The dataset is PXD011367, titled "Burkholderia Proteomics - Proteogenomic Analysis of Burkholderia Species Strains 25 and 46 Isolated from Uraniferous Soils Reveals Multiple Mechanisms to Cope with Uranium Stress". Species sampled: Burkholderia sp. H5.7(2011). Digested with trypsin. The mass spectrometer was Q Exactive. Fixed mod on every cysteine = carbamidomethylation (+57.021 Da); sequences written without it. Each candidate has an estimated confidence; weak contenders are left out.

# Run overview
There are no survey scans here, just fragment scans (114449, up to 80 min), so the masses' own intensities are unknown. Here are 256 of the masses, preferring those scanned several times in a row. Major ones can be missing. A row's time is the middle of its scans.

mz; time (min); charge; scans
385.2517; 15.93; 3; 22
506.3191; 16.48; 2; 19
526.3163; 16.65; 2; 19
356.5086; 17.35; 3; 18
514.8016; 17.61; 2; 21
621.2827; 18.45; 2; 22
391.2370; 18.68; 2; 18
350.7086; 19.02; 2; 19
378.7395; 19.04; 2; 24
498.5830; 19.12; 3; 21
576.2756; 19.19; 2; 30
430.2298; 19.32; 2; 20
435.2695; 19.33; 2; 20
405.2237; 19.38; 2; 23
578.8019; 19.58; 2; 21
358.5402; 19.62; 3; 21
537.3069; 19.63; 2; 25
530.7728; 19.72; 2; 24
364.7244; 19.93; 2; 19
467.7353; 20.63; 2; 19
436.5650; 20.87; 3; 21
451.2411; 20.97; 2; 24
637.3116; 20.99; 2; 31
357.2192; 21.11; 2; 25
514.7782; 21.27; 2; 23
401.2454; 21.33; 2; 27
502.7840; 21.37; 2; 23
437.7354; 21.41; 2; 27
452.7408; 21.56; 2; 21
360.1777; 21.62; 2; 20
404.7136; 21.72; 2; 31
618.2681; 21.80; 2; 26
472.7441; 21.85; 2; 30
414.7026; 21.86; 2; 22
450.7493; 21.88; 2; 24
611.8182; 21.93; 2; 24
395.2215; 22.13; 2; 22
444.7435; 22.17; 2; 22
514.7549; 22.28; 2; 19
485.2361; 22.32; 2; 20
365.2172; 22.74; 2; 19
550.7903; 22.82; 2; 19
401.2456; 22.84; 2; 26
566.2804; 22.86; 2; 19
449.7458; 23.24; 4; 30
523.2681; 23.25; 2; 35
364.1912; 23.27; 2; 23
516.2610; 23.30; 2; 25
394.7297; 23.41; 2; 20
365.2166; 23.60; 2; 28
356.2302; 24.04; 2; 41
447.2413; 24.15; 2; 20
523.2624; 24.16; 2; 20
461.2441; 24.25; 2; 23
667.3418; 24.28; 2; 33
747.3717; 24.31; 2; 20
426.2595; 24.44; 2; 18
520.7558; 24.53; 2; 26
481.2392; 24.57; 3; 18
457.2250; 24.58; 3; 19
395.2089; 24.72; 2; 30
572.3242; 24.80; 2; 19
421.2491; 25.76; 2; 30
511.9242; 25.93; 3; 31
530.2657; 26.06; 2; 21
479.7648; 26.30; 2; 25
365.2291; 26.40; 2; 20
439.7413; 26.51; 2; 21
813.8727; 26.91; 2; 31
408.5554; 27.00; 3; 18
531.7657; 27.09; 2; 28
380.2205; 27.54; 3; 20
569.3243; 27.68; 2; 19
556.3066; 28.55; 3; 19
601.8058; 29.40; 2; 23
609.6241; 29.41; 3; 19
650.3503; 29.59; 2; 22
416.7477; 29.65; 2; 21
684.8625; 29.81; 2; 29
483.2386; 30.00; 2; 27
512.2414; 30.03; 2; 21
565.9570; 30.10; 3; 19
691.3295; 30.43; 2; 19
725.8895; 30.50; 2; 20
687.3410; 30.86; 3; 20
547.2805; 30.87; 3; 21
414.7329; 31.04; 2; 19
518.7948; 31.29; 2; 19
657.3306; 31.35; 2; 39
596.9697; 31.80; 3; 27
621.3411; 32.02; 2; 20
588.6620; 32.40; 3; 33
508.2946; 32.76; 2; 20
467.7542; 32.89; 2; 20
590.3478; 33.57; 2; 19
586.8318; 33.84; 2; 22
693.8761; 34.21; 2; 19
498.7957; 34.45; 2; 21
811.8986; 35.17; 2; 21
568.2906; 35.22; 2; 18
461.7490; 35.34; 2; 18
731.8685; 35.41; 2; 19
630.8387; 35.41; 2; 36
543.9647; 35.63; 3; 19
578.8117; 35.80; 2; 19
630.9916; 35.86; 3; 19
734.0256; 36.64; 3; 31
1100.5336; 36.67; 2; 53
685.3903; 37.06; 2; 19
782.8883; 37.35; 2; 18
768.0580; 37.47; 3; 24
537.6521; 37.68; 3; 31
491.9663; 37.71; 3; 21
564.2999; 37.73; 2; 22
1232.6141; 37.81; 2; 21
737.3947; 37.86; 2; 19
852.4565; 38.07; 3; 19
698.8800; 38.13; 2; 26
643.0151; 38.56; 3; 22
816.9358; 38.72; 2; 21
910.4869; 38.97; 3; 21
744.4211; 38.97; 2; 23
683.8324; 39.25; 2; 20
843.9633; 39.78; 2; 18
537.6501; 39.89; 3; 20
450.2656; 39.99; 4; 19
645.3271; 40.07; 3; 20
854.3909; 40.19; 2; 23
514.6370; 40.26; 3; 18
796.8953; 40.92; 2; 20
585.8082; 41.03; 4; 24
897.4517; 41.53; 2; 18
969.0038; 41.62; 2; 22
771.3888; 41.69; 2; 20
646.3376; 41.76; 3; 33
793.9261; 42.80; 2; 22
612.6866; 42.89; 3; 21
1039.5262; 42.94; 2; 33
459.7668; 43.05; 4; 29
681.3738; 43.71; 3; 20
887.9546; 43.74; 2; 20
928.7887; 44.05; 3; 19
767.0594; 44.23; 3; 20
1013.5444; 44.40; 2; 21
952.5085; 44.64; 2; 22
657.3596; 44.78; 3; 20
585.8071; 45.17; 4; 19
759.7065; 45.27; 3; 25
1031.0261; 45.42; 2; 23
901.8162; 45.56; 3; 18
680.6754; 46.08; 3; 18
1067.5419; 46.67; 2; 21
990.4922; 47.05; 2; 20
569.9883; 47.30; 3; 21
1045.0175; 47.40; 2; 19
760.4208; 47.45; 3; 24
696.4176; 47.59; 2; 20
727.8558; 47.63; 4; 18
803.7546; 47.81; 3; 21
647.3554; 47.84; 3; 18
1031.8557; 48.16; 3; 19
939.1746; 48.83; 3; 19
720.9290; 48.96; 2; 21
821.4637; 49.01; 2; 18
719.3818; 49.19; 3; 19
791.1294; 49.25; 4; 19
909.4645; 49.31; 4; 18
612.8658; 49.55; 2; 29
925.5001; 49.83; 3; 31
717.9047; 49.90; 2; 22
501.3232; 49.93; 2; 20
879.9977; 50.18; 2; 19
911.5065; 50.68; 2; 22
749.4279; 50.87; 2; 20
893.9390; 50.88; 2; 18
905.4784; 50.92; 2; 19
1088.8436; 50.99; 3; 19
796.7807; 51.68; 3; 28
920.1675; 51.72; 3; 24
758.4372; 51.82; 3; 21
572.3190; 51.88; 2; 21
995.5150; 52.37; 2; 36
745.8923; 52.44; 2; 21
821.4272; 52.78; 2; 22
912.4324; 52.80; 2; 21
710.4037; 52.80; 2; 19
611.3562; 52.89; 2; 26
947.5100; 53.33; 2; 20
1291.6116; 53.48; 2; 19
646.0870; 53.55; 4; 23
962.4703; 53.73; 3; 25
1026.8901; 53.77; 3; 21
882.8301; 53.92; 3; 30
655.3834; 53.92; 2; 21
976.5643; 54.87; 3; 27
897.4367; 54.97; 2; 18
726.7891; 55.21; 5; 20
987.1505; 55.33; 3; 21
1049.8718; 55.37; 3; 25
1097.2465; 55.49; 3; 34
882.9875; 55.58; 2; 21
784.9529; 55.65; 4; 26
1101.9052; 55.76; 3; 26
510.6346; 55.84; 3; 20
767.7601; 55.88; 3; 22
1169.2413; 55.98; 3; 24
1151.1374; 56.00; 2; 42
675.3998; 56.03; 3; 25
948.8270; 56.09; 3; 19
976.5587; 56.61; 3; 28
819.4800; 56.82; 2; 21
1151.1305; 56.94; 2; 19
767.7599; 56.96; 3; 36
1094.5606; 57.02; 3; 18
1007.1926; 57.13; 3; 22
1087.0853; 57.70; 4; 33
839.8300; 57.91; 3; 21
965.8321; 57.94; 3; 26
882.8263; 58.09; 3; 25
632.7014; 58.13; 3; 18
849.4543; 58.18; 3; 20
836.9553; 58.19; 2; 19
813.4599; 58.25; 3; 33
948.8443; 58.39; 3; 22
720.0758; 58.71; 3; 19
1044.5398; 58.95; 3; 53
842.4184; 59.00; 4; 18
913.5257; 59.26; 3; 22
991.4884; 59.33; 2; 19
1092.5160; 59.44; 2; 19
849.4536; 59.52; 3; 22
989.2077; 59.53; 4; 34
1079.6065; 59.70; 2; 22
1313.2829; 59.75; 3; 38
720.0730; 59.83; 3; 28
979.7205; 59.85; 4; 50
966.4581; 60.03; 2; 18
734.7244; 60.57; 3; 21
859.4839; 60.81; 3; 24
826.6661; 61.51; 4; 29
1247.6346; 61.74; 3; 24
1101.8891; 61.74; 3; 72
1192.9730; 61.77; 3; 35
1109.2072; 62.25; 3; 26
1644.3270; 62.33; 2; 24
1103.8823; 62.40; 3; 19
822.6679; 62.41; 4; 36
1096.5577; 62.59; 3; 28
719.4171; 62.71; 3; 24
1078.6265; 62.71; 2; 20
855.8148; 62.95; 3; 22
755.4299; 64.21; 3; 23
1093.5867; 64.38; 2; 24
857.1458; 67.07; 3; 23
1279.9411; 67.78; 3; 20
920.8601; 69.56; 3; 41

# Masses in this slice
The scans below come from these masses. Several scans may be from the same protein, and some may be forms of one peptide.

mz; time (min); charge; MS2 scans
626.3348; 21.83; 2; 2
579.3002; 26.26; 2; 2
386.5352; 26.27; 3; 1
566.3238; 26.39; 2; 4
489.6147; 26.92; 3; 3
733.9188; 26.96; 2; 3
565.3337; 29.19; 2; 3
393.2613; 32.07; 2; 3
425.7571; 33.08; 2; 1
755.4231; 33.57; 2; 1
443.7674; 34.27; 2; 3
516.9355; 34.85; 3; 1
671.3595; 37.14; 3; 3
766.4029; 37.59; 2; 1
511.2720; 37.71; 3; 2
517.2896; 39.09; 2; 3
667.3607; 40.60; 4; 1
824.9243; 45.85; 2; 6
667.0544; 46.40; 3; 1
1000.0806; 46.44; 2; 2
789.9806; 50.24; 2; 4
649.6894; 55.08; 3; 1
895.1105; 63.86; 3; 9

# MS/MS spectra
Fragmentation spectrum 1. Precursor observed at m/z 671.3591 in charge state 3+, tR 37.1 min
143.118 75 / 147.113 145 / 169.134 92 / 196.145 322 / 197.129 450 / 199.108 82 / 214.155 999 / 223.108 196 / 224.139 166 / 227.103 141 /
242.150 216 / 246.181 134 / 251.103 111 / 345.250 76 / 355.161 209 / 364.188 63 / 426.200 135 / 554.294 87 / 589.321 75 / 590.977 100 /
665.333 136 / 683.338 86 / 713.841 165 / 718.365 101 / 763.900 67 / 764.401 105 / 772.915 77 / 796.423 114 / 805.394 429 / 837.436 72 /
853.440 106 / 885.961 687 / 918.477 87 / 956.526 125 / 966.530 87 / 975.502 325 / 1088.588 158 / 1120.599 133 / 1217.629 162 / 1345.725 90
Peak identities:
- y1, 147.113
- PE-CO internal, 199.108
- a2, 214.155
- b2-H2O, 224.139
- PE internal, 227.103
- b2, 242.150
- y2, 246.181
- y3, 345.250
- PEQ internal, 355.161
- PEQA internal, 426.200
- PEQAK internal, 554.294
- y5, 589.321
- y16^3, 590.977
- PEQAKE internal, 683.338
- y6, 718.365
- y14-NH3^2, 764.401
- y14^2, 772.915
- y7, 805.394
- y15^2, 837.436
- y16^2, 885.961
- y8, 918.477
- y9, 975.502
- y10, 1088.588
- y11, 1217.629
- y12, 1345.725
Call: QIPEQAKELGISEDEVVK
Confidence in the match: 99%
Alternative assignments: n/a

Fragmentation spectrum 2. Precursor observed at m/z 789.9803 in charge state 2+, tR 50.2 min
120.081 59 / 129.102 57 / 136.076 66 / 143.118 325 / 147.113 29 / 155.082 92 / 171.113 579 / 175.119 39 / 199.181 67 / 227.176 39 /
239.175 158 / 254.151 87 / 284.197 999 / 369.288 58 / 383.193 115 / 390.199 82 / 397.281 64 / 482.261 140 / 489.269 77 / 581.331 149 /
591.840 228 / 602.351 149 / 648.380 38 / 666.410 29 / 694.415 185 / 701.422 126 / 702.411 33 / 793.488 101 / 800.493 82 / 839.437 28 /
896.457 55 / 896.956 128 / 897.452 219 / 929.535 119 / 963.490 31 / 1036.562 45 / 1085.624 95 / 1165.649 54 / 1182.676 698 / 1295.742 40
Peak identities:
- y1-H2O, 129.102
- a2, 143.118
- y1, 147.113
- PG internal, 155.082
- b2, 171.113
- LL-CO internal, 199.181
- LL internal, 227.176
- PGV internal, 254.151
- b3, 284.197
- a4, 369.288
- PGVE internal, 383.193
- y3, 390.199
- b4, 397.281
- PGVEV internal, 482.261
- y4, 489.269
- PGVEVV internal, 581.331
- y11^2, 591.840
- y5, 602.351
- y12^2, 648.380
- y6, 701.422
- y7, 800.493
- y8, 929.535
- y10, 1085.624
- y11-NH3, 1165.649
- y11, 1182.676
Call: AVLLPGVEVVLVNEK
Confidence in the match: 99%
Alternative assignments: n/a

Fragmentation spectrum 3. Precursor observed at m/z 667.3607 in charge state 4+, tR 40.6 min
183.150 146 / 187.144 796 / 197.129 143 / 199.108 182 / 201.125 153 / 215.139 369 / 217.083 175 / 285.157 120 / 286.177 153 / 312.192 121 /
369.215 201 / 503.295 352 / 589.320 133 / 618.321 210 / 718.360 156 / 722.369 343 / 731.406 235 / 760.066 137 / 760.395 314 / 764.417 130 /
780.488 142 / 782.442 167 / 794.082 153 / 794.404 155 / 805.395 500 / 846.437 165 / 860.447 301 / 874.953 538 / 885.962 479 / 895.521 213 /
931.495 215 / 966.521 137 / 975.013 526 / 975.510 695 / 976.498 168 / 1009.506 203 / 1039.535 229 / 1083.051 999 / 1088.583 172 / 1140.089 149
Peak identities:
- b2, 199.108
- b3, 312.192
- y5, 589.320
- y6, 718.360
- b7, 782.442
- y7, 805.395
- y16^2, 885.962
- b8, 895.521
- y10, 1088.583
Call: TPLVDKQIPEQAKELGISEDEVVK with an M+1 precursor
Confidence in the match: 85%
Alternative assignments: n/a

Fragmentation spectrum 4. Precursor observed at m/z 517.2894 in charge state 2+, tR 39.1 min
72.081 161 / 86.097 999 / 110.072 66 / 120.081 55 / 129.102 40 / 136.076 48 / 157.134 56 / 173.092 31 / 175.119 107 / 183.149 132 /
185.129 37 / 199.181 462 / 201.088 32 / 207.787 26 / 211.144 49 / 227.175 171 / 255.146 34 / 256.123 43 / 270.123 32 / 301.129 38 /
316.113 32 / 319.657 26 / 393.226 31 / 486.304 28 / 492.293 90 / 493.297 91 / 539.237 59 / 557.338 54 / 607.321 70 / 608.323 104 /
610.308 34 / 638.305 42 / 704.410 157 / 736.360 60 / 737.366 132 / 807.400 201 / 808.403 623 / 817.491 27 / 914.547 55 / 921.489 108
Peak identities:
- immonium V, 72.081
- immonium L/I, 86.097
- immonium F, 120.081
- LA-CO internal, 157.134
- AE-CO internal, 173.092
- y1, 175.119
- LA internal, 185.129
- a2, 199.181
- AE internal, 201.088
- b2, 227.175
- AED internal, 316.113
- y3, 393.226
- y4, 492.293
- y5, 607.321
- y6, 736.360
- y7, 807.400
Call: LLAEDVFAR
Confidence in the match: 99%
Alternative assignments: n/a

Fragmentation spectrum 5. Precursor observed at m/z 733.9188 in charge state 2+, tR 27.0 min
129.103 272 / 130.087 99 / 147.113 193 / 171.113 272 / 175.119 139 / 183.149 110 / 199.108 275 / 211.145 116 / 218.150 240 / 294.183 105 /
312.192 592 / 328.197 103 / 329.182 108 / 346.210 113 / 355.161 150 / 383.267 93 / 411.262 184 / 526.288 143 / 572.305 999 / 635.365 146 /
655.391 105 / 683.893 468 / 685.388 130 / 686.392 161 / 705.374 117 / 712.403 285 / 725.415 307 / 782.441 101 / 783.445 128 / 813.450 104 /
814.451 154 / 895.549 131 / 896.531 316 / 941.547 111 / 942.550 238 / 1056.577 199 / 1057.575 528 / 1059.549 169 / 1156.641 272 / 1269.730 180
Peak identities:
- y1-H2O, 129.103
- y1-NH3, 130.087
- y1, 147.113
- a2, 171.113
- PL-CO internal, 183.149
- b2, 199.108
- PL internal, 211.145
- y2, 218.150
- b3-H2O, 294.183
- b3, 312.192
- y3-H2O, 328.197
- y3-NH3, 329.182
- y3, 346.210
- PEQ internal, 355.161
- a4, 383.267
- b4, 411.262
- b5, 526.288
- y5, 572.305
- y6, 685.388
- b7, 782.441
- y7, 813.450
- y8, 941.547
- y9, 1056.577
Call: TPLVDKQIPEQAK
Confidence in the match: 99%
Alternative assignments: n/a

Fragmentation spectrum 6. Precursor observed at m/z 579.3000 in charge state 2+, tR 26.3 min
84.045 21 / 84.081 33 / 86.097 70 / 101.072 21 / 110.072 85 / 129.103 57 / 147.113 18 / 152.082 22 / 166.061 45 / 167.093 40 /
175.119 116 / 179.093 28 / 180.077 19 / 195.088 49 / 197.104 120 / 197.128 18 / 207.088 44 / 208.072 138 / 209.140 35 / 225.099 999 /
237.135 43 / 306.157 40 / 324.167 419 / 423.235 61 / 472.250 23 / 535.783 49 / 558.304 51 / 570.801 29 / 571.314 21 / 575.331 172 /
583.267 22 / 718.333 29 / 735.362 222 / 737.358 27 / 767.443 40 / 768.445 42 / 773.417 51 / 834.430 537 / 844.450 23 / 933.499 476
Peak identities:
- immonium H, 110.072
- y1, 175.119
- a2, 197.104
- b2-H2O, 207.088
- HV-CO internal, 209.140
- b2, 225.099
- HV internal, 237.135
- b3-H2O, 306.157
- b3, 324.167
- b4, 423.235
- y9^2, 535.783
- y5-NH3, 558.304
- y5, 575.331
- b5, 583.267
- y6-NH3, 718.333
- y6, 735.362
- y7, 834.430
- y8, 933.499
Call: SHVVCPGFVR
Confidence in the match: 99%
Alternative assignments: n/a

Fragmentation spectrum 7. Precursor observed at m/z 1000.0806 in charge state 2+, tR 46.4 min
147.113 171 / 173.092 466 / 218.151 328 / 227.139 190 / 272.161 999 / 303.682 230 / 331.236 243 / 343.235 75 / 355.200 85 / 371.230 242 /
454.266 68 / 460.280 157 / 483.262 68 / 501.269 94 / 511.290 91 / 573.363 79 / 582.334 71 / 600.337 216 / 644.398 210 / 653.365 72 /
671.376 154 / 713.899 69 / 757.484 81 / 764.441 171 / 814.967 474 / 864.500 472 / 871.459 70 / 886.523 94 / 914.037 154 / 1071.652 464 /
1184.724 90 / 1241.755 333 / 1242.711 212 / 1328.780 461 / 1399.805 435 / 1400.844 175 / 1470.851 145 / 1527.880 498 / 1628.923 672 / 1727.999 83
Peak identities:
- y1, 147.113
- b2, 173.092
- y2, 218.151
- b3, 272.161
- y3, 331.236
- a4, 343.235
- b4, 371.230
- b5-H2O, 454.266
- y4, 460.280
- b6-H2O, 511.290
- y5, 573.363
- b7, 600.337
- y6, 644.398
- b8-H2O, 653.365
- b8, 671.376
- b16^2, 713.899
- y7, 757.484
- y16^2, 764.441
- y17^2, 814.967
- y18^2, 864.500
- y8, 886.523
- y19^2, 914.037
- y10, 1071.652
- y11, 1184.724
- y12, 1241.755
- y13, 1328.780
- y14, 1399.805
- y15, 1470.851
- y16, 1527.880
- y17, 1628.923
- y18, 1727.999
Call: TAVVTGAASGIGKEIALELAK
Confidence in the match: 99%
Alternative assignments: n/a

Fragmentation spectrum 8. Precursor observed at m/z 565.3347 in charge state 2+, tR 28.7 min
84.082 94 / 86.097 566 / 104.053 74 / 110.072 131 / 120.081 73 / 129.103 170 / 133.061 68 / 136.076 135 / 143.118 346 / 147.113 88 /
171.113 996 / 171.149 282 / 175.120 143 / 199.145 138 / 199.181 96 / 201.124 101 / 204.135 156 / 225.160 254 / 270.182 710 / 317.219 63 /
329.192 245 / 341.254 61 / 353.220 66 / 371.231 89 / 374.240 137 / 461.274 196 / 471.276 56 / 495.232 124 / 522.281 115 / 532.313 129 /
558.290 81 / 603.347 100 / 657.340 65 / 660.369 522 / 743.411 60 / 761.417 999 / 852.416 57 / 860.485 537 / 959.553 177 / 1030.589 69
Peak identities:
- immonium K-NH3, 84.082
- immonium L/I, 86.097
- y1-H2O, 129.103
- a2, 143.118
- y1, 147.113
- b2, 171.113
- VV-CO internal, 171.149
- VV internal, 199.145
- VT internal, 201.124
- y2, 204.135
- b3, 270.182
- y3, 317.219
- AVVT internal, 371.231
- y4, 374.240
- y5, 461.274
- y11-H2O^2, 471.276
- y6, 532.313
- y7, 603.347
- y8, 660.369
- y9-H2O, 743.411
- y9, 761.417
- y10, 860.485
- y11, 959.553
- y12, 1030.589
Call: VAVVTGAASGIGK
Confidence in the match: 99%
Alternative assignments: n/a

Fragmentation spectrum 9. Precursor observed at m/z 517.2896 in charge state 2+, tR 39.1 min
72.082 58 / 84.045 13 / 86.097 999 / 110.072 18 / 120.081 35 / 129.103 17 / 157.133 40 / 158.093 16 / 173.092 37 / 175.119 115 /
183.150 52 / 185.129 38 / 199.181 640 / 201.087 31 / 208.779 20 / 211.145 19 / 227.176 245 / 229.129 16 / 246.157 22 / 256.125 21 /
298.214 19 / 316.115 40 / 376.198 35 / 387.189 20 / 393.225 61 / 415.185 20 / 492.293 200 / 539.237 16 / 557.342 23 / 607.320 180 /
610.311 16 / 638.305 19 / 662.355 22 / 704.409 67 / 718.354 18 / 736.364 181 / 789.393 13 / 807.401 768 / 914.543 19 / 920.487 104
The same precursor as scan 4 and at about the same time. The peaks in common include that scan's b2, y1, y3, y4, y5, y6 and y7.
Peak identities:
- immonium V, 72.082
- immonium E-H2O, 84.045
- immonium L/I, 86.097
- immonium F, 120.081
- LA-CO internal, 157.133
- y1-NH3, 158.093
- AE-CO internal, 173.092
- y1, 175.119
- LA internal, 185.129
- a2, 199.181
- AE internal, 201.087
- b2, 227.176
- y2-NH3, 229.129
- y2, 246.157
- b3, 298.214
- AED internal, 316.115
- y3-NH3, 376.198
- y3, 393.225
- AEDV internal, 415.185
- y4, 492.293
- y5, 607.320
- y6-H2O, 718.354
- y6, 736.364
- y7-H2O, 789.393
- y7, 807.401
- y8, 920.487
Call: LLAEDVFAR
Confidence in the match: 99%
Alternative assignments: n/a

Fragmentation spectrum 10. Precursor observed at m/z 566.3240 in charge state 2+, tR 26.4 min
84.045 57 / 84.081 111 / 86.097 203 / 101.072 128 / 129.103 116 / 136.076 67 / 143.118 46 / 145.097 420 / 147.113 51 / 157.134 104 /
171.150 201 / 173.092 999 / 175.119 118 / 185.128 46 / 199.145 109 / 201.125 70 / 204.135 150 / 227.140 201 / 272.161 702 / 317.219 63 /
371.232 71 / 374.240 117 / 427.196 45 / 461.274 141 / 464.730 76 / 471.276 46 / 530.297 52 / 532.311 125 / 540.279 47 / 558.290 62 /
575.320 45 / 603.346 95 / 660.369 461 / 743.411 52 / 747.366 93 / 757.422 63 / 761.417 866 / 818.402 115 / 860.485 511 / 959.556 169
Compared with scan 7, this peptide measures about 867.51 Da lighter. The peaks in common include scan 7's b2, b3, b4 and y1. Moved by the same mass: scan 7's y10 to 204.135 (y2 here), y11 to 317.219 (y3 here), y12 to 374.240 (y4 here), y13 to 461.274 (y5 here), y15 to 603.346 (y7 here).
Peak identities:
- immonium K-NH3, 84.081
- immonium L/I, 86.097
- y1-H2O, 129.103
- a2, 145.097
- y1, 147.113
- VV-CO internal, 171.150
- b2, 173.092
- VV internal, 199.145
- VT internal, 201.125
- y2, 204.135
- b3, 272.161
- y3, 317.219
- b4, 371.232
- y4, 374.240
- y5, 461.274
- y11-H2O^2, 471.276
- y6, 532.311
- y7, 603.346
- y8, 660.369
- y9-H2O, 743.411
- y9, 761.417
- y10, 860.485
- y11, 959.556
Call: TAVVTGAASGIGK
Confidence in the match: 99%
Alternative assignments: n/a

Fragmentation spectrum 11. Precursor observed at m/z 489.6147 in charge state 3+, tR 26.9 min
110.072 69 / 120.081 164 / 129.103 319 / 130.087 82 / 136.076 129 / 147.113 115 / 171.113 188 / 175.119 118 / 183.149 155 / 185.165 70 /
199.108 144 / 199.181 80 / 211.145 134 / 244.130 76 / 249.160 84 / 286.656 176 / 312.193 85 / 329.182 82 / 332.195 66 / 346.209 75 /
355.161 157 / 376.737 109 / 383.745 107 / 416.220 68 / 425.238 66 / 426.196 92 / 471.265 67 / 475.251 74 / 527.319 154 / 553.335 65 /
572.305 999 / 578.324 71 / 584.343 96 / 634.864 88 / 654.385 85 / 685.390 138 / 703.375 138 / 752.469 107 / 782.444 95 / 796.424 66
Same neutral mass as scan 5, at another charge and at about the same time. Shared peaks include scan 5's b2, b3, b7, y1, y3, y5 and y6.
Peak identities:
- y1-H2O, 129.103
- y1-NH3, 130.087
- y1, 147.113
- a2, 171.113
- PL-CO internal, 183.149
- b2, 199.108
- PL internal, 211.145
- DK internal, 244.130
- y5^2, 286.656
- b3, 312.193
- y3-NH3, 329.182
- y3, 346.209
- PEQ internal, 355.161
- PLVD internal, 425.238
- PEQA internal, 426.196
- y4, 475.251
- PLVDK internal, 553.335
- y5, 572.305
- y10^2, 578.324
- y11^2, 634.864
- b6, 654.385
- y6, 685.390
- b7, 782.444
- y7-NH3, 796.424
Call: TPLVDKQIPEQAK
Confidence in the match: 99%
Alternative assignments: n/a

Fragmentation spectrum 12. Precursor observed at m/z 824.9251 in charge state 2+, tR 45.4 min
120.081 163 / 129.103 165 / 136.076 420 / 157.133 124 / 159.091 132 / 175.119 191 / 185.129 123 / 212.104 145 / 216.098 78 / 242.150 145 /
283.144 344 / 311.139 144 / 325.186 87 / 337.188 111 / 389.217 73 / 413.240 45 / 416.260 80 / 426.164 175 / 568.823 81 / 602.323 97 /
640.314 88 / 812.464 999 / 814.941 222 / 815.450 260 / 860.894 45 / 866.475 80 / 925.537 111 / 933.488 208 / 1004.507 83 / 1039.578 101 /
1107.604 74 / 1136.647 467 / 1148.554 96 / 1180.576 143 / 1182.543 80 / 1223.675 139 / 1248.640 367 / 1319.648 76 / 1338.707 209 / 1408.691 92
Peak identities:
- immonium F, 120.081
- immonium Y, 136.076
- y1, 175.119
- PN internal, 212.104
- LQ internal, 242.150
- a2, 283.144
- b2, 311.139
- PNL internal, 325.186
- LGEL internal, 413.240
- y3, 416.260
- b3, 426.164
- y10^2, 568.823
- y5, 602.323
- y7, 812.464
- y8, 925.537
- y9, 1039.578
- y10, 1136.647
- y11, 1223.675
- y12, 1338.707
Call: YFDSPNLPLGELQR
Confidence in the match: 99%
Alternative assignments: n/a

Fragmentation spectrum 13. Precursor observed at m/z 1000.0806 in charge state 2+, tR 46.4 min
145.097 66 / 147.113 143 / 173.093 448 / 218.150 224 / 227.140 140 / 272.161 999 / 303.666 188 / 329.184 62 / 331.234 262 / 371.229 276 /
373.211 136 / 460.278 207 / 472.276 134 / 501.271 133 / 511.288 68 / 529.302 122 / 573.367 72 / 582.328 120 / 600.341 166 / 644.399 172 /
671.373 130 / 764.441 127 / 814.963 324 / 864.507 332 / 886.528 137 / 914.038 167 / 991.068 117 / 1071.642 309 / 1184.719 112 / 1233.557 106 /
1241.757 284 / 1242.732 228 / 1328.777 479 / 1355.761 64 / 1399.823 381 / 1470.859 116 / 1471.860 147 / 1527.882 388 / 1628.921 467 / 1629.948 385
Same precursor as scan 7 and at about the same time. Recurring here: that scan's y14, y15, y16, y16^2, y17, y17^2, y18^2 and y19^2.
Peak identities:
- a2, 145.097
- y1, 147.113
- b2, 173.093
- y2, 218.150
- b3, 272.161
- VTGA internal, 329.184
- y3, 331.234
- b4, 371.229
- y4, 460.278
- b5, 472.276
- b6-H2O, 511.288
- b6, 529.302
- y5, 573.367
- b7-H2O, 582.328
- b7, 600.341
- y6, 644.399
- b8, 671.373
- y16^2, 764.441
- y17^2, 814.963
- y18^2, 864.507
- y8, 886.528
- y19^2, 914.038
- p-H2O^2, 991.068
- y10, 1071.642
- y11, 1184.719
- y12, 1241.757
- y13, 1328.777
- b15, 1355.761
- y14, 1399.823
- y15, 1470.859
- y15 M+1, 1471.860
- y16, 1527.882
- y17, 1628.921
Call: TAVVTGAASGIGKEIALELAK
Confidence in the match: 99%
Alternative assignments: n/a

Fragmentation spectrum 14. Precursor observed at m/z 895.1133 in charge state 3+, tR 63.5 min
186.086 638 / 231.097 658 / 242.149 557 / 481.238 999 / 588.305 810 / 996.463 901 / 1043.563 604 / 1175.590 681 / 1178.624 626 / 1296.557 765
Peak identities:
- NA internal, 186.086
- b2, 231.097
- IQ internal, 242.149
- y5, 481.238
- b10^2, 588.305
- y10, 996.463
- b10, 1175.590
- y13, 1296.557
Call: TENPLHIIQEVIDNASDEALGGYGK
Confidence in the match: 60%
Alternative assignments: n/a

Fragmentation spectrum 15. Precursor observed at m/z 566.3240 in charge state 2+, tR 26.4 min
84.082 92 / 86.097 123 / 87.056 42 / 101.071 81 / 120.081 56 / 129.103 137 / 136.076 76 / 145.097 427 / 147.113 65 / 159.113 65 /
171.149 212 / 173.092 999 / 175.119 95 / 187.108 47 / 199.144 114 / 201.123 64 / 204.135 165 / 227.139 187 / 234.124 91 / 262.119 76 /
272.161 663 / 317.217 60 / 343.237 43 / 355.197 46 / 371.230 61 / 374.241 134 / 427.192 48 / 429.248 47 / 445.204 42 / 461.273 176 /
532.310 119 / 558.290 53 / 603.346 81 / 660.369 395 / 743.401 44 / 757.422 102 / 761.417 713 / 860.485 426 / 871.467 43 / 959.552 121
Same precursor as scan 10 and at about the same time. The peaks in common include scan 10's y4, y5, y6, y7, y8, y9, y10 and y11.
Peak identities:
- immonium K-NH3, 84.082
- immonium L/I, 86.097
- y1-H2O, 129.103
- a2, 145.097
- y1, 147.113
- VV-CO internal, 171.149
- b2, 173.092
- y2-NH3, 187.108
- VV internal, 199.144
- VT internal, 201.123
- y2, 204.135
- b3, 272.161
- y3, 317.217
- a4, 343.237
- b4, 371.230
- y4, 374.241
- y5, 461.273
- y6, 532.310
- y7, 603.346
- y8, 660.369
- y9-H2O, 743.401
- y9, 761.417
- y10, 860.485
- y11, 959.552
Call: TAVVTGAASGIGK
Confidence in the match: 99%
Alternative assignments: n/a

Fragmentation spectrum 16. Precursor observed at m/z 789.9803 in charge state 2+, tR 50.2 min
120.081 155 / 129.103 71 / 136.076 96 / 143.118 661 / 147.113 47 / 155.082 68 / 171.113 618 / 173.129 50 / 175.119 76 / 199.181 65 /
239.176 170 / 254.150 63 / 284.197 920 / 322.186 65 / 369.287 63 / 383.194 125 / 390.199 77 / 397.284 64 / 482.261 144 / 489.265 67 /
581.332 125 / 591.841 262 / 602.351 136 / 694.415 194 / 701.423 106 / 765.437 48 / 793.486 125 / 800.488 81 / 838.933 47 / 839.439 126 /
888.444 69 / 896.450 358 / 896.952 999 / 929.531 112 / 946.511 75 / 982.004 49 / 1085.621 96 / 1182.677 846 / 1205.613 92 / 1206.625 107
Same precursor as scan 2 and at about the same time. Shared peaks include that scan's y4, y5, y6, y7, y8, y10, y11 and y11^2.
Peak identities:
- y1-H2O, 129.103
- a2, 143.118
- y1, 147.113
- PG internal, 155.082
- b2, 171.113
- PGV internal, 254.150
- b3, 284.197
- a4, 369.287
- PGVE internal, 383.194
- y3, 390.199
- b4, 397.284
- PGVEV internal, 482.261
- y4, 489.265
- PGVEVV internal, 581.332
- y11^2, 591.841
- y5, 602.351
- y6, 701.423
- y7, 800.488
- y8, 929.531
- y10, 1085.621
- y11, 1182.677
Call: AVLLPGVEVVLVNEK
Confidence in the match: 99%
Alternative assignments: n/a

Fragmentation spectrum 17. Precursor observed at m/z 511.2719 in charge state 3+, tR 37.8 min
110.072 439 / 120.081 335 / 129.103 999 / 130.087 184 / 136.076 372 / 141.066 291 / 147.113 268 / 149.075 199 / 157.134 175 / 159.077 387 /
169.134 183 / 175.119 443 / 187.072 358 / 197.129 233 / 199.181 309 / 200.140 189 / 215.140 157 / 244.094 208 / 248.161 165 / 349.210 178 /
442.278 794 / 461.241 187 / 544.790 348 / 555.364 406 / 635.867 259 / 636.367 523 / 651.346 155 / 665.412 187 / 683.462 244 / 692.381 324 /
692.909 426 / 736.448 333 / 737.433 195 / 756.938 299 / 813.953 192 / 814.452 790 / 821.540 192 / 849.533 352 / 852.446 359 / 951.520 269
Peak identities:
- immonium H, 110.072
- immonium F, 120.081
- y1-H2O, 129.103
- y1-NH3, 130.087
- y1, 147.113
- DGA internal, 244.094
- y2, 248.161
- y3, 349.210
- y10^2, 544.790
- y8, 852.446
- y9, 951.520
Call: MQAIHVDGAFLTTK
Confidence in the match: 99%
Alternative assignments: n/a

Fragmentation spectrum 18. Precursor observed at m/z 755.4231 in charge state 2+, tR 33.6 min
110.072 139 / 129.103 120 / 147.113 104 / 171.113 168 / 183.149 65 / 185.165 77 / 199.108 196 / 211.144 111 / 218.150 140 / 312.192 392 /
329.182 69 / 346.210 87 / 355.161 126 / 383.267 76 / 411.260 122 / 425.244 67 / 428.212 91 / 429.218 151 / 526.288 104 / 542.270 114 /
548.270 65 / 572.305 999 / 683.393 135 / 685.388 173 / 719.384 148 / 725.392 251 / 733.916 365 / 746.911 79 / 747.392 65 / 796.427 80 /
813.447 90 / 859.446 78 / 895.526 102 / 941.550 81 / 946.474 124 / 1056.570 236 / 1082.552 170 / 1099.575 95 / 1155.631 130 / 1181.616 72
Relative to scan 5, the neutral mass is about 43.01 Da heavier. Recurring here: scan 5's b4, b5, y1, y2, y3, y5, y6 and y7. Moved by the same mass: that scan's y9 to 1099.575.
Peak identities:
- y1-H2O, 129.103
- y1, 147.113
- a2, 171.113
- PL-CO internal, 183.149
- b2, 199.108
- PL internal, 211.144
- y2, 218.150
- b3, 312.192
- y3-NH3, 329.182
- y3, 346.210
- PEQ internal, 355.161
- a4, 383.267
- b4, 411.260
- b5, 526.288
- y5, 572.305
- y6, 685.388
- p-NH3^2, 746.911
- y7-NH3, 796.427
- y7, 813.447
- y9-NH3, 1082.552
- y9, 1099.575
- y10-NH3, 1181.616
Call: TPLVDK[+43.0058]QIPEQAK
Confidence in the match: 90%
Alternative assignments: n/a

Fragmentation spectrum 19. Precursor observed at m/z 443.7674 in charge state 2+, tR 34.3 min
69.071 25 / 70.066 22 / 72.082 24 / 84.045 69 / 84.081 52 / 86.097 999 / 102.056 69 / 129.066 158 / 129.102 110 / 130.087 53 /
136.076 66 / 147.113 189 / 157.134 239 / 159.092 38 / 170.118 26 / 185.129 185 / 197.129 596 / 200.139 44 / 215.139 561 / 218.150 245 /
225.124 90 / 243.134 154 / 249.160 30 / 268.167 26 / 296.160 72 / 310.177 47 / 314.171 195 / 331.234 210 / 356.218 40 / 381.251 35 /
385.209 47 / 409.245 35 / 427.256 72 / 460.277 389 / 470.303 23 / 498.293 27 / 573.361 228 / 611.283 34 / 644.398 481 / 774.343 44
Relative to scan 7, the neutral mass is about 1112.63 Da lighter. Recurring here: scan 7's y1, y2, y3, y4, y5 and y6.
Peak identities:
- immonium E-H2O, 84.045
- immonium K-NH3, 84.081
- immonium L/I, 86.097
- a1, 102.056
- y1-H2O, 129.102
- y1-NH3, 130.087
- y1, 147.113
- IA-CO internal, 157.134
- IA internal, 185.129
- y2-H2O, 200.139
- a2, 215.139
- y2, 218.150
- b2-H2O, 225.124
- b2, 243.134
- b3-H2O, 296.160
- b3, 314.171
- y3, 331.234
- LEL internal, 356.218
- b4-H2O, 409.245
- b4, 427.256
- y4, 460.277
- y5, 573.361
- y6, 644.398
Call: EIALELAK
Confidence in the match: 99%
Alternative assignments: n/a

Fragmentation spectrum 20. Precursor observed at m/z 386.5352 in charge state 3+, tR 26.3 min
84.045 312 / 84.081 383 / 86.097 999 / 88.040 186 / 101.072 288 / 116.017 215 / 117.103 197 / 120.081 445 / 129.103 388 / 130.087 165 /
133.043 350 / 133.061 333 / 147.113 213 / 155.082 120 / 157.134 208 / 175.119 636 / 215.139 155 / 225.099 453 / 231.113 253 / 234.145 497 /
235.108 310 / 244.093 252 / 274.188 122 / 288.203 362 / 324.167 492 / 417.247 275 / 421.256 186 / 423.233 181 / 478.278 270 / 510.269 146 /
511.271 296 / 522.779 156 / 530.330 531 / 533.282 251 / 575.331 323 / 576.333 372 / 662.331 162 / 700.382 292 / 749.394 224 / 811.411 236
The same neutral mass as scan 6, in a different charge state and at about the same time. The peaks in common include scan 6's b2, b3, b4, y1 and y5.
Peak identities:
- immonium F, 120.081
- immonium C(cam), 133.043
- y1, 175.119
- b2, 225.099
- y2, 274.188
- b3, 324.167
- y3, 421.256
- b4, 423.233
- y4, 478.278
- y5, 575.331
Call: SHVVCPGFVR
Confidence in the match: 99%
Alternative assignments: n/a

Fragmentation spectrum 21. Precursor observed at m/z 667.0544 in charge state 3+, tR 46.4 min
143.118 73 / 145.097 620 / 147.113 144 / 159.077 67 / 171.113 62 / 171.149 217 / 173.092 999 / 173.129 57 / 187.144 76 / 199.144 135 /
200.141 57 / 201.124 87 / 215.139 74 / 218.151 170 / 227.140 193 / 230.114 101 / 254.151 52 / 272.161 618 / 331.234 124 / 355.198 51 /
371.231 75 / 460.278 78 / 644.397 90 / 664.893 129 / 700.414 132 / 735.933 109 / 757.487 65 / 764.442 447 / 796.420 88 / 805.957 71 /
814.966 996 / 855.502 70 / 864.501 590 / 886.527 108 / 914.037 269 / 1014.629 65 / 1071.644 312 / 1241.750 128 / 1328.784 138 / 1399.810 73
Same neutral mass as scan 7, at another charge and at about the same time. Shared peaks include that scan's y10, y12, y13, y14, y16^2, y17^2, y18^2 and y19^2.
Peak identities:
- AV-CO internal, 143.118
- a2, 145.097
- y1, 147.113
- TG internal, 159.077
- AV internal, 171.113
- VV-CO internal, 171.149
- b2, 173.092
- VV internal, 199.144
- y2-H2O, 200.141
- y2-NH3, 201.124
- y2, 218.151
- TGA internal, 230.114
- b3-H2O, 254.151
- b3, 272.161
- y3, 331.234
- b4, 371.231
- y4, 460.278
- y6, 644.397
- y13^2, 664.893
- y14^2, 700.414
- y15^2, 735.933
- y7, 757.487
- y16^2, 764.442
- y17-H2O^2, 805.957
- y17^2, 814.966
- y18-H2O^2, 855.502
- y18^2, 864.501
- y8, 886.527
- y19^2, 914.037
- y9, 1014.629
- y10, 1071.644
- y12, 1241.750
- y13, 1328.784
- y14, 1399.810
Call: TAVVTGAASGIGKEIALELAK
Confidence in the match: 99%
Alternative assignments: n/a

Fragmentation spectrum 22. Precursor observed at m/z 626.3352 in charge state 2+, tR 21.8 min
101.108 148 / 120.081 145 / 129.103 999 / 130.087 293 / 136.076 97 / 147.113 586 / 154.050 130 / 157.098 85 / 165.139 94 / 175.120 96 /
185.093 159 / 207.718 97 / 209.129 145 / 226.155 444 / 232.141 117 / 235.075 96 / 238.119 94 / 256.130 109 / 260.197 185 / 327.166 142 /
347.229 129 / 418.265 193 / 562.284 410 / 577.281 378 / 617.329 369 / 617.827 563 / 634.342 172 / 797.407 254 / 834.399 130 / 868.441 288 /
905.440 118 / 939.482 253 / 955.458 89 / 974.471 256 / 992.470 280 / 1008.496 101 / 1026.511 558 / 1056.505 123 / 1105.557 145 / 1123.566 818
Peak identities:
- a1, 101.108
- y1-H2O, 129.103
- y1-NH3, 130.087
- immonium Y, 136.076
- y1, 147.113
- PS-CO internal, 157.098
- PS internal, 185.093
- b2-NH3, 209.129
- b2, 226.155
- PSA-H2O internal, 238.119
- PSA internal, 256.130
- y2, 260.197
- PSAA internal, 327.166
- y3, 347.229
- y4, 418.265
- y11^2, 562.284
- p-H2O^2, 617.329
- p-NH3^2, 617.827
- y6, 634.342
- y7, 797.407
- b8, 834.399
- y8, 868.441
- b9, 905.440
- y9, 939.482
- b10, 992.470
- y10-H2O, 1008.496
- y10, 1026.511
- b11, 1105.557
- y11, 1123.566
Call: KPSAAYSEASIK
Confidence in the match: 99%
Alternative assignments: n/a

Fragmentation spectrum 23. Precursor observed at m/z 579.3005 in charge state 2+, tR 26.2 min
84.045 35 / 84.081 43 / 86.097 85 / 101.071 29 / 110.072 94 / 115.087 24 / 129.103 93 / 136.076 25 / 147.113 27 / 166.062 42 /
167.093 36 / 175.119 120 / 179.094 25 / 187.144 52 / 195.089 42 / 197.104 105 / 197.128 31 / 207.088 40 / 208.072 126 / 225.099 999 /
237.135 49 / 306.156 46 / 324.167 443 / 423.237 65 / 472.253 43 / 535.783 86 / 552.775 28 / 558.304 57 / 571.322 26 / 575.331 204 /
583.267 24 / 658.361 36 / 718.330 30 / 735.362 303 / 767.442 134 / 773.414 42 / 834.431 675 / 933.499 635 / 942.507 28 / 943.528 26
Same precursor as scan 6 and at about the same time. Shared peaks include scan 6's b4, b5, y1, y5, y6, y7, y8 and y9^2.
Peak identities:
- immonium H, 110.072
- y1, 175.119
- a2, 197.104
- b2-H2O, 207.088
- b2, 225.099
- HV internal, 237.135
- b3-H2O, 306.156
- b3, 324.167
- b4, 423.237
- y9^2, 535.783
- y5-NH3, 558.304
- y5, 575.331
- b5, 583.267
- y6-NH3, 718.330
- y6, 735.362
- y7, 834.431
- y8, 933.499
Call: SHVVCPGFVR
Confidence in the match: 99%
Alternative assignments: n/a

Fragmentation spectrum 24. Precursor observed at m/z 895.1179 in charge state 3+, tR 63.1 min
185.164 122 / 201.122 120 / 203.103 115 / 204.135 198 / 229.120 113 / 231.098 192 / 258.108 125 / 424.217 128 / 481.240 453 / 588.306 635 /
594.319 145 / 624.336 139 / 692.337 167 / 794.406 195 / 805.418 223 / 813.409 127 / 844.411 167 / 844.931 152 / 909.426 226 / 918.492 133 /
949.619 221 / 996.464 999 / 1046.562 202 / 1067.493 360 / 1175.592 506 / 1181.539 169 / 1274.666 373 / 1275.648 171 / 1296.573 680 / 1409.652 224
Peak identities:
- EV-CO internal, 201.122
- a2, 203.103
- y2, 204.135
- EV internal, 229.120
- b2, 231.098
- QE internal, 258.108
- y4, 424.217
- y5, 481.240
- b10^2, 588.306
- y6, 594.319
- b6, 692.337
- y8, 794.406
- b7, 805.418
- y9, 909.426
- b8, 918.492
- y10, 996.464
- b9, 1046.562
- y11, 1067.493
- b10, 1175.592
- y12, 1181.539
- b11, 1274.666
- y13, 1296.573
- y14, 1409.652
Call: TENPLHIIQEVIDNASDEALGGYGK
Confidence in the match: 99%
Alternative assignments: n/a

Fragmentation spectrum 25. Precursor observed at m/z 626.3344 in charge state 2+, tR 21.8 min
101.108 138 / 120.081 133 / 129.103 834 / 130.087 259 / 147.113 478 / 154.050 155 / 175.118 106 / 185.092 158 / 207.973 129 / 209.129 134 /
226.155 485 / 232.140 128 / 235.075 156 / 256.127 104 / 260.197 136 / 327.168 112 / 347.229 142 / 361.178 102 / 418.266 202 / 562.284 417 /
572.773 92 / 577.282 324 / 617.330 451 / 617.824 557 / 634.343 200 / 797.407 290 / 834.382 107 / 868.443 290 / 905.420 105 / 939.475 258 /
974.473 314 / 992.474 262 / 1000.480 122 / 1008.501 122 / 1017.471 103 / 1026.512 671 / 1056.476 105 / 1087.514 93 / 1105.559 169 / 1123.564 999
Same precursor as scan 22 and at about the same time. The peaks in common include scan 22's y4, y6, y7, y8, y9, y10, y11 and y11^2.
Peak identities:
- a1, 101.108
- y1-H2O, 129.103
- y1-NH3, 130.087
- y1, 147.113
- PS internal, 185.092
- b2-NH3, 209.129
- b2, 226.155
- y2, 260.197
- PSAA internal, 327.168
- y3, 347.229
- y4, 418.266
- y11^2, 562.284
- p-H2O^2, 617.330
- p-NH3^2, 617.824
- y6, 634.343
- y7, 797.407
- y8, 868.443
- y9, 939.475
- b10, 992.474
- y10-H2O, 1008.501
- y10, 1026.512
- b11, 1105.559
- y11, 1123.564
Call: KPSAAYSEASIK
Confidence in the match: 99%
Alternative assignments: n/a

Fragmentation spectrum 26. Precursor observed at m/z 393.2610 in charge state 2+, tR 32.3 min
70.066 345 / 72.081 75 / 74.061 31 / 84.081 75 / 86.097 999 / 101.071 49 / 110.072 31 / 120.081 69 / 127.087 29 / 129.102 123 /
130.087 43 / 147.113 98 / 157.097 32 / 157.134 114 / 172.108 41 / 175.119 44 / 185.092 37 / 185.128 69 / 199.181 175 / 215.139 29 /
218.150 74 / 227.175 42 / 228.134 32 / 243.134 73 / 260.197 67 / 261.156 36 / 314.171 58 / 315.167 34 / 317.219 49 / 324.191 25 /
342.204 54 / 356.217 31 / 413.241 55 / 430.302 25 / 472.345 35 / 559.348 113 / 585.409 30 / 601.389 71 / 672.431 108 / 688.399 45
Peak identities:
- immonium V, 72.081
- immonium K-NH3, 84.081
- immonium L/I, 86.097
- y1-H2O, 129.102
- y1-NH3, 130.087
- y1, 147.113
- a2, 199.181
- LE-CO internal, 215.139
- y2, 218.150
- b2, 227.175
- LE internal, 243.134
- y3, 317.219
- EIV-H2O internal, 324.191
- EIV internal, 342.204
- b3, 356.217
- EIVA internal, 413.241
- y4, 430.302
- y5, 559.348
- y6, 672.431
Call: LLEIVAK
Confidence in the match: 85%
Alternative assignments: n/a

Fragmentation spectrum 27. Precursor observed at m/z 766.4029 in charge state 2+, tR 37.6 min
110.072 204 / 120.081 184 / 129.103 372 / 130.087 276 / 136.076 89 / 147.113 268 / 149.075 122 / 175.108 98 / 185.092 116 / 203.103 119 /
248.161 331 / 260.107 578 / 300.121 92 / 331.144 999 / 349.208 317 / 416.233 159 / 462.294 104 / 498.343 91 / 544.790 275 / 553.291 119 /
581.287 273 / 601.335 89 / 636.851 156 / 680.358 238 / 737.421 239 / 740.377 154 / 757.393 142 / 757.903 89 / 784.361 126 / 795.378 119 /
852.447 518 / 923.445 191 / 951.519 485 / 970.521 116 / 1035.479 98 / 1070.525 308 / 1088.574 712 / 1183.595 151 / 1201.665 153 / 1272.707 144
Same neutral mass as scan 17, in a different charge state and at about the same time. Shared peaks include that scan's y1, y2, y3, y8, y9 and y10^2.
Peak identities:
- immonium H, 110.072
- immonium F, 120.081
- y1-H2O, 129.103
- y1-NH3, 130.087
- y1, 147.113
- TT-CO internal, 175.108
- TT-H2O internal, 185.092
- TT internal, 203.103
- y2, 248.161
- b2, 260.107
- b3, 331.144
- y3, 349.208
- y4, 462.294
- y10^2, 544.790
- a5, 553.291
- b5, 581.287
- y11^2, 601.335
- y12^2, 636.851
- b6, 680.358
- y7, 737.421
- p-H2O^2, 757.393
- b7, 795.378
- y8, 852.447
- b9, 923.445
- y9, 951.519
- b10, 1070.525
- y10, 1088.574
- b11, 1183.595
- y11, 1201.665
- y12, 1272.707
Call: MQAIHVDGAFLTTK
Confidence in the match: 99%
Alternative assignments: n/a

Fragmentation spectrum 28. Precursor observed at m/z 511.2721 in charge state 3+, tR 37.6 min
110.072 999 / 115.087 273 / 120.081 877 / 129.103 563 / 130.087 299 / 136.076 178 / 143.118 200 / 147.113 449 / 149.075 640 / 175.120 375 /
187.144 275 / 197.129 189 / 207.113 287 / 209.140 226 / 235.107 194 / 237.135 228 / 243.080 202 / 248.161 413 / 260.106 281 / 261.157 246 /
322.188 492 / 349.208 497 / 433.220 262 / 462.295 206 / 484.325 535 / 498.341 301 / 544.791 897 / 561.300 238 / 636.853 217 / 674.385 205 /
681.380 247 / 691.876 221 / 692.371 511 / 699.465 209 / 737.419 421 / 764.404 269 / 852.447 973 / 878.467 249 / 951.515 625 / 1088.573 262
Same precursor as scan 17 and at about the same time. Shared peaks include scan 17's y1, y2, y3, y8, y9 and y10^2.
Peak identities:
- immonium H, 110.072
- immonium F, 120.081
- y1-H2O, 129.103
- y1-NH3, 130.087
- y1, 147.113
- HV-CO internal, 209.140
- HV internal, 237.135
- b2-NH3, 243.080
- y2, 248.161
- b2, 260.106
- AIH internal, 322.188
- y3, 349.208
- y4, 462.295
- y10^2, 544.791
- y12^2, 636.853
- y13-H2O^2, 691.876
- y13-NH3^2, 692.371
- y7, 737.419
- y8, 852.447
- y9, 951.515
- y10, 1088.573
Call: MQAIHVDGAFLTTK
Confidence in the match: 99%
Alternative assignments: n/a

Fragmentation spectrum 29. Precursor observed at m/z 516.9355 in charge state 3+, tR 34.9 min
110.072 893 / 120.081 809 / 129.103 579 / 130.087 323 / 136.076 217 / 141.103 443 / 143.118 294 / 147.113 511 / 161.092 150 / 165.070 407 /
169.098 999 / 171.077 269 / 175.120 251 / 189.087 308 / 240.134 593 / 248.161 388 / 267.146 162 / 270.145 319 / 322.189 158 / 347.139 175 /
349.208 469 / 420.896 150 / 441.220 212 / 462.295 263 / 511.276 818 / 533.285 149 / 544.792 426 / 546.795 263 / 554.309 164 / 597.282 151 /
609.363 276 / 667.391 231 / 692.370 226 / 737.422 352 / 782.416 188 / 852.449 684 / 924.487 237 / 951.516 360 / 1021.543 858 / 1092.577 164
Peak identities:
- immonium H, 110.072
- immonium F, 120.081
- y1-H2O, 129.103
- y1-NH3, 130.087
- y1, 147.113
- y2, 248.161
- AIH internal, 322.189
- b3, 347.139
- y3, 349.208
- y4, 462.295
- b5-CH4SO, 533.285
- y10^2, 544.792
- b5, 597.282
- y5, 609.363
- y13-NH3^2, 692.370
- y7, 737.422
- y8, 852.449
- y9, 951.516
Call: M[+15.9949]QAIHVDGAFLTTK with an M+1 precursor
Confidence in the match: 99%
Alternative assignments: n/a

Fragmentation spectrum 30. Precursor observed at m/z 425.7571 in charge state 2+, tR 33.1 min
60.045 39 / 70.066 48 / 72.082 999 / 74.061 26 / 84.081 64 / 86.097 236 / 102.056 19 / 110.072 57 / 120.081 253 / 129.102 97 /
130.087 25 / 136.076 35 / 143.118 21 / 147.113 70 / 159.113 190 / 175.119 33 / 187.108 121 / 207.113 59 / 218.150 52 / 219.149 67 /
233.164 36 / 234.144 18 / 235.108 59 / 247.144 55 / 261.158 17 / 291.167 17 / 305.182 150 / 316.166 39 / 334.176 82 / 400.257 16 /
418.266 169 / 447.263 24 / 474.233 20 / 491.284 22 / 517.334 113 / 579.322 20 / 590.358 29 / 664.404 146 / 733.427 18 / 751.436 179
Peak identities:
- immonium S, 60.045
- immonium V, 72.082
- immonium K-NH3, 84.081
- immonium L/I, 86.097
- immonium F, 120.081
- y1-H2O, 129.102
- y1-NH3, 130.087
- y1, 147.113
- a2, 159.113
- b2, 187.108
- SF-CO internal, 207.113
- y2, 218.150
- FV-CO internal, 219.149
- SF internal, 235.108
- FV internal, 247.144
- y3, 305.182
- b3-H2O, 316.166
- b3, 334.176
- y4-H2O, 400.257
- y4, 418.266
- SFVL internal, 447.263
- y5, 517.334
- y6, 664.404
- y7-H2O, 733.427
- y7, 751.436
Call: VSFVLSAK
Confidence in the match: 99%
Alternative assignments: n/a

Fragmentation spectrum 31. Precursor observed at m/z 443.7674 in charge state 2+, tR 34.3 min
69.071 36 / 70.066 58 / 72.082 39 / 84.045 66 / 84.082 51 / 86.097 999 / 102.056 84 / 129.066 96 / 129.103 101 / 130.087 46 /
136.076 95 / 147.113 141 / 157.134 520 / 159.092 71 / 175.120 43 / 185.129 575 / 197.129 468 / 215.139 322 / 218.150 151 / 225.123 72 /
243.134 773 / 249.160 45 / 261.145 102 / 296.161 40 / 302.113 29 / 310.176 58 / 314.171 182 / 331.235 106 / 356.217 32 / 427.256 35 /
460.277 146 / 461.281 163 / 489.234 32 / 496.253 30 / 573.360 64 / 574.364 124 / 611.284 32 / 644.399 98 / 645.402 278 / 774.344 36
Same precursor as scan 19 and at about the same time. The peaks in common include scan 19's b3, b4, y1, y2, y3, y4, y5 and y6.
Peak identities:
- immonium E-H2O, 84.045
- immonium K-NH3, 84.082
- immonium L/I, 86.097
- a1, 102.056
- y1-H2O, 129.103
- y1-NH3, 130.087
- y1, 147.113
- IA-CO internal, 157.134
- IA internal, 185.129
- a2, 215.139
- y2, 218.150
- b2-H2O, 225.123
- b2, 243.134
- b3-H2O, 296.161
- b3, 314.171
- y3, 331.235
- LEL internal, 356.217
- b4, 427.256
- y4, 460.277
- y5, 573.360
- y6, 644.399
Call: EIALELAK
Confidence in the match: 99%
Alternative assignments: n/a

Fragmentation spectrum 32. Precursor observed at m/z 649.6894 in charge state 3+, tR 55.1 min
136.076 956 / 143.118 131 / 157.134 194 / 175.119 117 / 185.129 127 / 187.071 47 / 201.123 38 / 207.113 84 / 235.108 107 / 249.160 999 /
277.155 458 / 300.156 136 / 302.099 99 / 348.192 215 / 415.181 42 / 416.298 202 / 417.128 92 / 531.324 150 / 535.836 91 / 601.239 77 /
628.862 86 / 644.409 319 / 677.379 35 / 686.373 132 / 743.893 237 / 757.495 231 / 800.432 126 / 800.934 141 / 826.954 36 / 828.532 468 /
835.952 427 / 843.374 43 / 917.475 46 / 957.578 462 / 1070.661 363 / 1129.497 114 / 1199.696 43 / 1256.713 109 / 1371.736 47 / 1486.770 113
Peak identities:
- immonium Y, 136.076
- AL-CO internal, 157.134
- y1, 175.119
- AL internal, 185.129
- GE internal, 187.071
- YA-CO internal, 207.113
- YA internal, 235.108
- a2, 249.160
- b2, 277.155
- ALD internal, 300.156
- DGE internal, 302.099
- b3, 348.192
- ALDD internal, 415.181
- y3, 416.298
- DDGE internal, 417.128
- y4, 531.324
- y9^2, 535.836
- y11^2, 628.862
- y5, 644.409
- y12-H2O^2, 677.379
- y12^2, 686.373
- y13^2, 743.893
- y6, 757.495
- y14^2, 800.432
- y14^2 M+1, 800.934
- y15-H2O^2, 826.954
- y7, 828.532
- y15^2, 835.952
- y16^2, 917.475
- y8, 957.578
- y9, 1070.661
- y10, 1199.696
- y11, 1256.713
- y12, 1371.736
- y13, 1486.770
Call: LYALDDGELEAILDKLR
Confidence in the match: 99%
Alternative assignments: n/a

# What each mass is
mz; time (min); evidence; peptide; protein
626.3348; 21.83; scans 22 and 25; KPSAAYSEASIK; parE
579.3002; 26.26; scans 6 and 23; SHVVCPGFVR; 3-hydroxybutyrate dehydrogenase (A0A119V0Z6)
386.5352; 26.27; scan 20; SHVVCPGFVR; 3-hydroxybutyrate dehydrogenase (A0A119V0Z6)
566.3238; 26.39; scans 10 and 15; TAVVTGAASGIGK; 3-hydroxybutyrate dehydrogenase (A0A119V0Z6)
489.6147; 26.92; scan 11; TPLVDKQIPEQAK; 3-hydroxybutyrate dehydrogenase (A0A119V0Z6)
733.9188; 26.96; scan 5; TPLVDKQIPEQAK; 3-hydroxybutyrate dehydrogenase (A0A119V0Z6)
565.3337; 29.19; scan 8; VAVVTGAASGIGK; a variant or close relative of 3-hydroxybutyrate dehydrogenase (A0A119V0Z6)
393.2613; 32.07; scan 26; LLEIVAK; a variant or close relative of Phosphomannomutase/phosphoglucomutase (A0A2S8ICK9)
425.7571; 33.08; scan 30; VSFVLSAK; parE
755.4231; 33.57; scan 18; TPLVDK[+43.0058]QIPEQAK; 3-hydroxybutyrate dehydrogenase (A0A119V0Z6)
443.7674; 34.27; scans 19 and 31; EIALELAK; 3-hydroxybutyrate dehydrogenase (A0A119V0Z6)
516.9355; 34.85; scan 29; M[+15.9949]QAIHVDGAFLTTK with an M+1 precursor; 3-hydroxybutyrate dehydrogenase (A0A119V0Z6)
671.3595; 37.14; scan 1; QIPEQAKELGISEDEVVK; 3-hydroxybutyrate dehydrogenase (A0A119V0Z6)
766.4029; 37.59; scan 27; MQAIHVDGAFLTTK; 3-hydroxybutyrate dehydrogenase (A0A119V0Z6)
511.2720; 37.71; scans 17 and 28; MQAIHVDGAFLTTK; 3-hydroxybutyrate dehydrogenase (A0A119V0Z6)
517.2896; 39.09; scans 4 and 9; LLAEDVFAR; parE
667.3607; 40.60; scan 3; TPLVDKQIPEQAKELGISEDEVVK with an M+1 precursor; 3-hydroxybutyrate dehydrogenase (A0A119V0Z6)
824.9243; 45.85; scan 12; YFDSPNLPLGELQR; parE
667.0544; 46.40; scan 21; TAVVTGAASGIGKEIALELAK; 3-hydroxybutyrate dehydrogenase (A0A119V0Z6)
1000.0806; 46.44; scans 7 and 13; TAVVTGAASGIGKEIALELAK; 3-hydroxybutyrate dehydrogenase (A0A119V0Z6)
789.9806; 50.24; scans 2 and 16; AVLLPGVEVVLVNEK; parE
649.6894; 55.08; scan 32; LYALDDGELEAILDKLR; parE
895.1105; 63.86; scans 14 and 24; TENPLHIIQEVIDNASDEALGGYGK; parE

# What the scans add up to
- Scans 1, 3, 5, 6, 7, 8, 10, 11, 13, 15, 17, 18, 19, 20, 21, 23, 27, 28, 29 and 31: 9 peptides of 3-hydroxybutyrate dehydrogenase (WM16_28660, A0A119V0Z6, Burkholderia ubonensis) or of its close relatives.
- Scans 2, 4, 9, 12, 16, 22, 24, 25, 30 and 32: 7 peptides of DNA topoisomerase 4 subunit B (parE, A0A0J5WKH2, Burkholderia cepacia). These scans cover residues 5-16, 34-58, 182-195, 201-215, 324-340 and 563-579 of its 660 residues. Scan 14 may belong here too.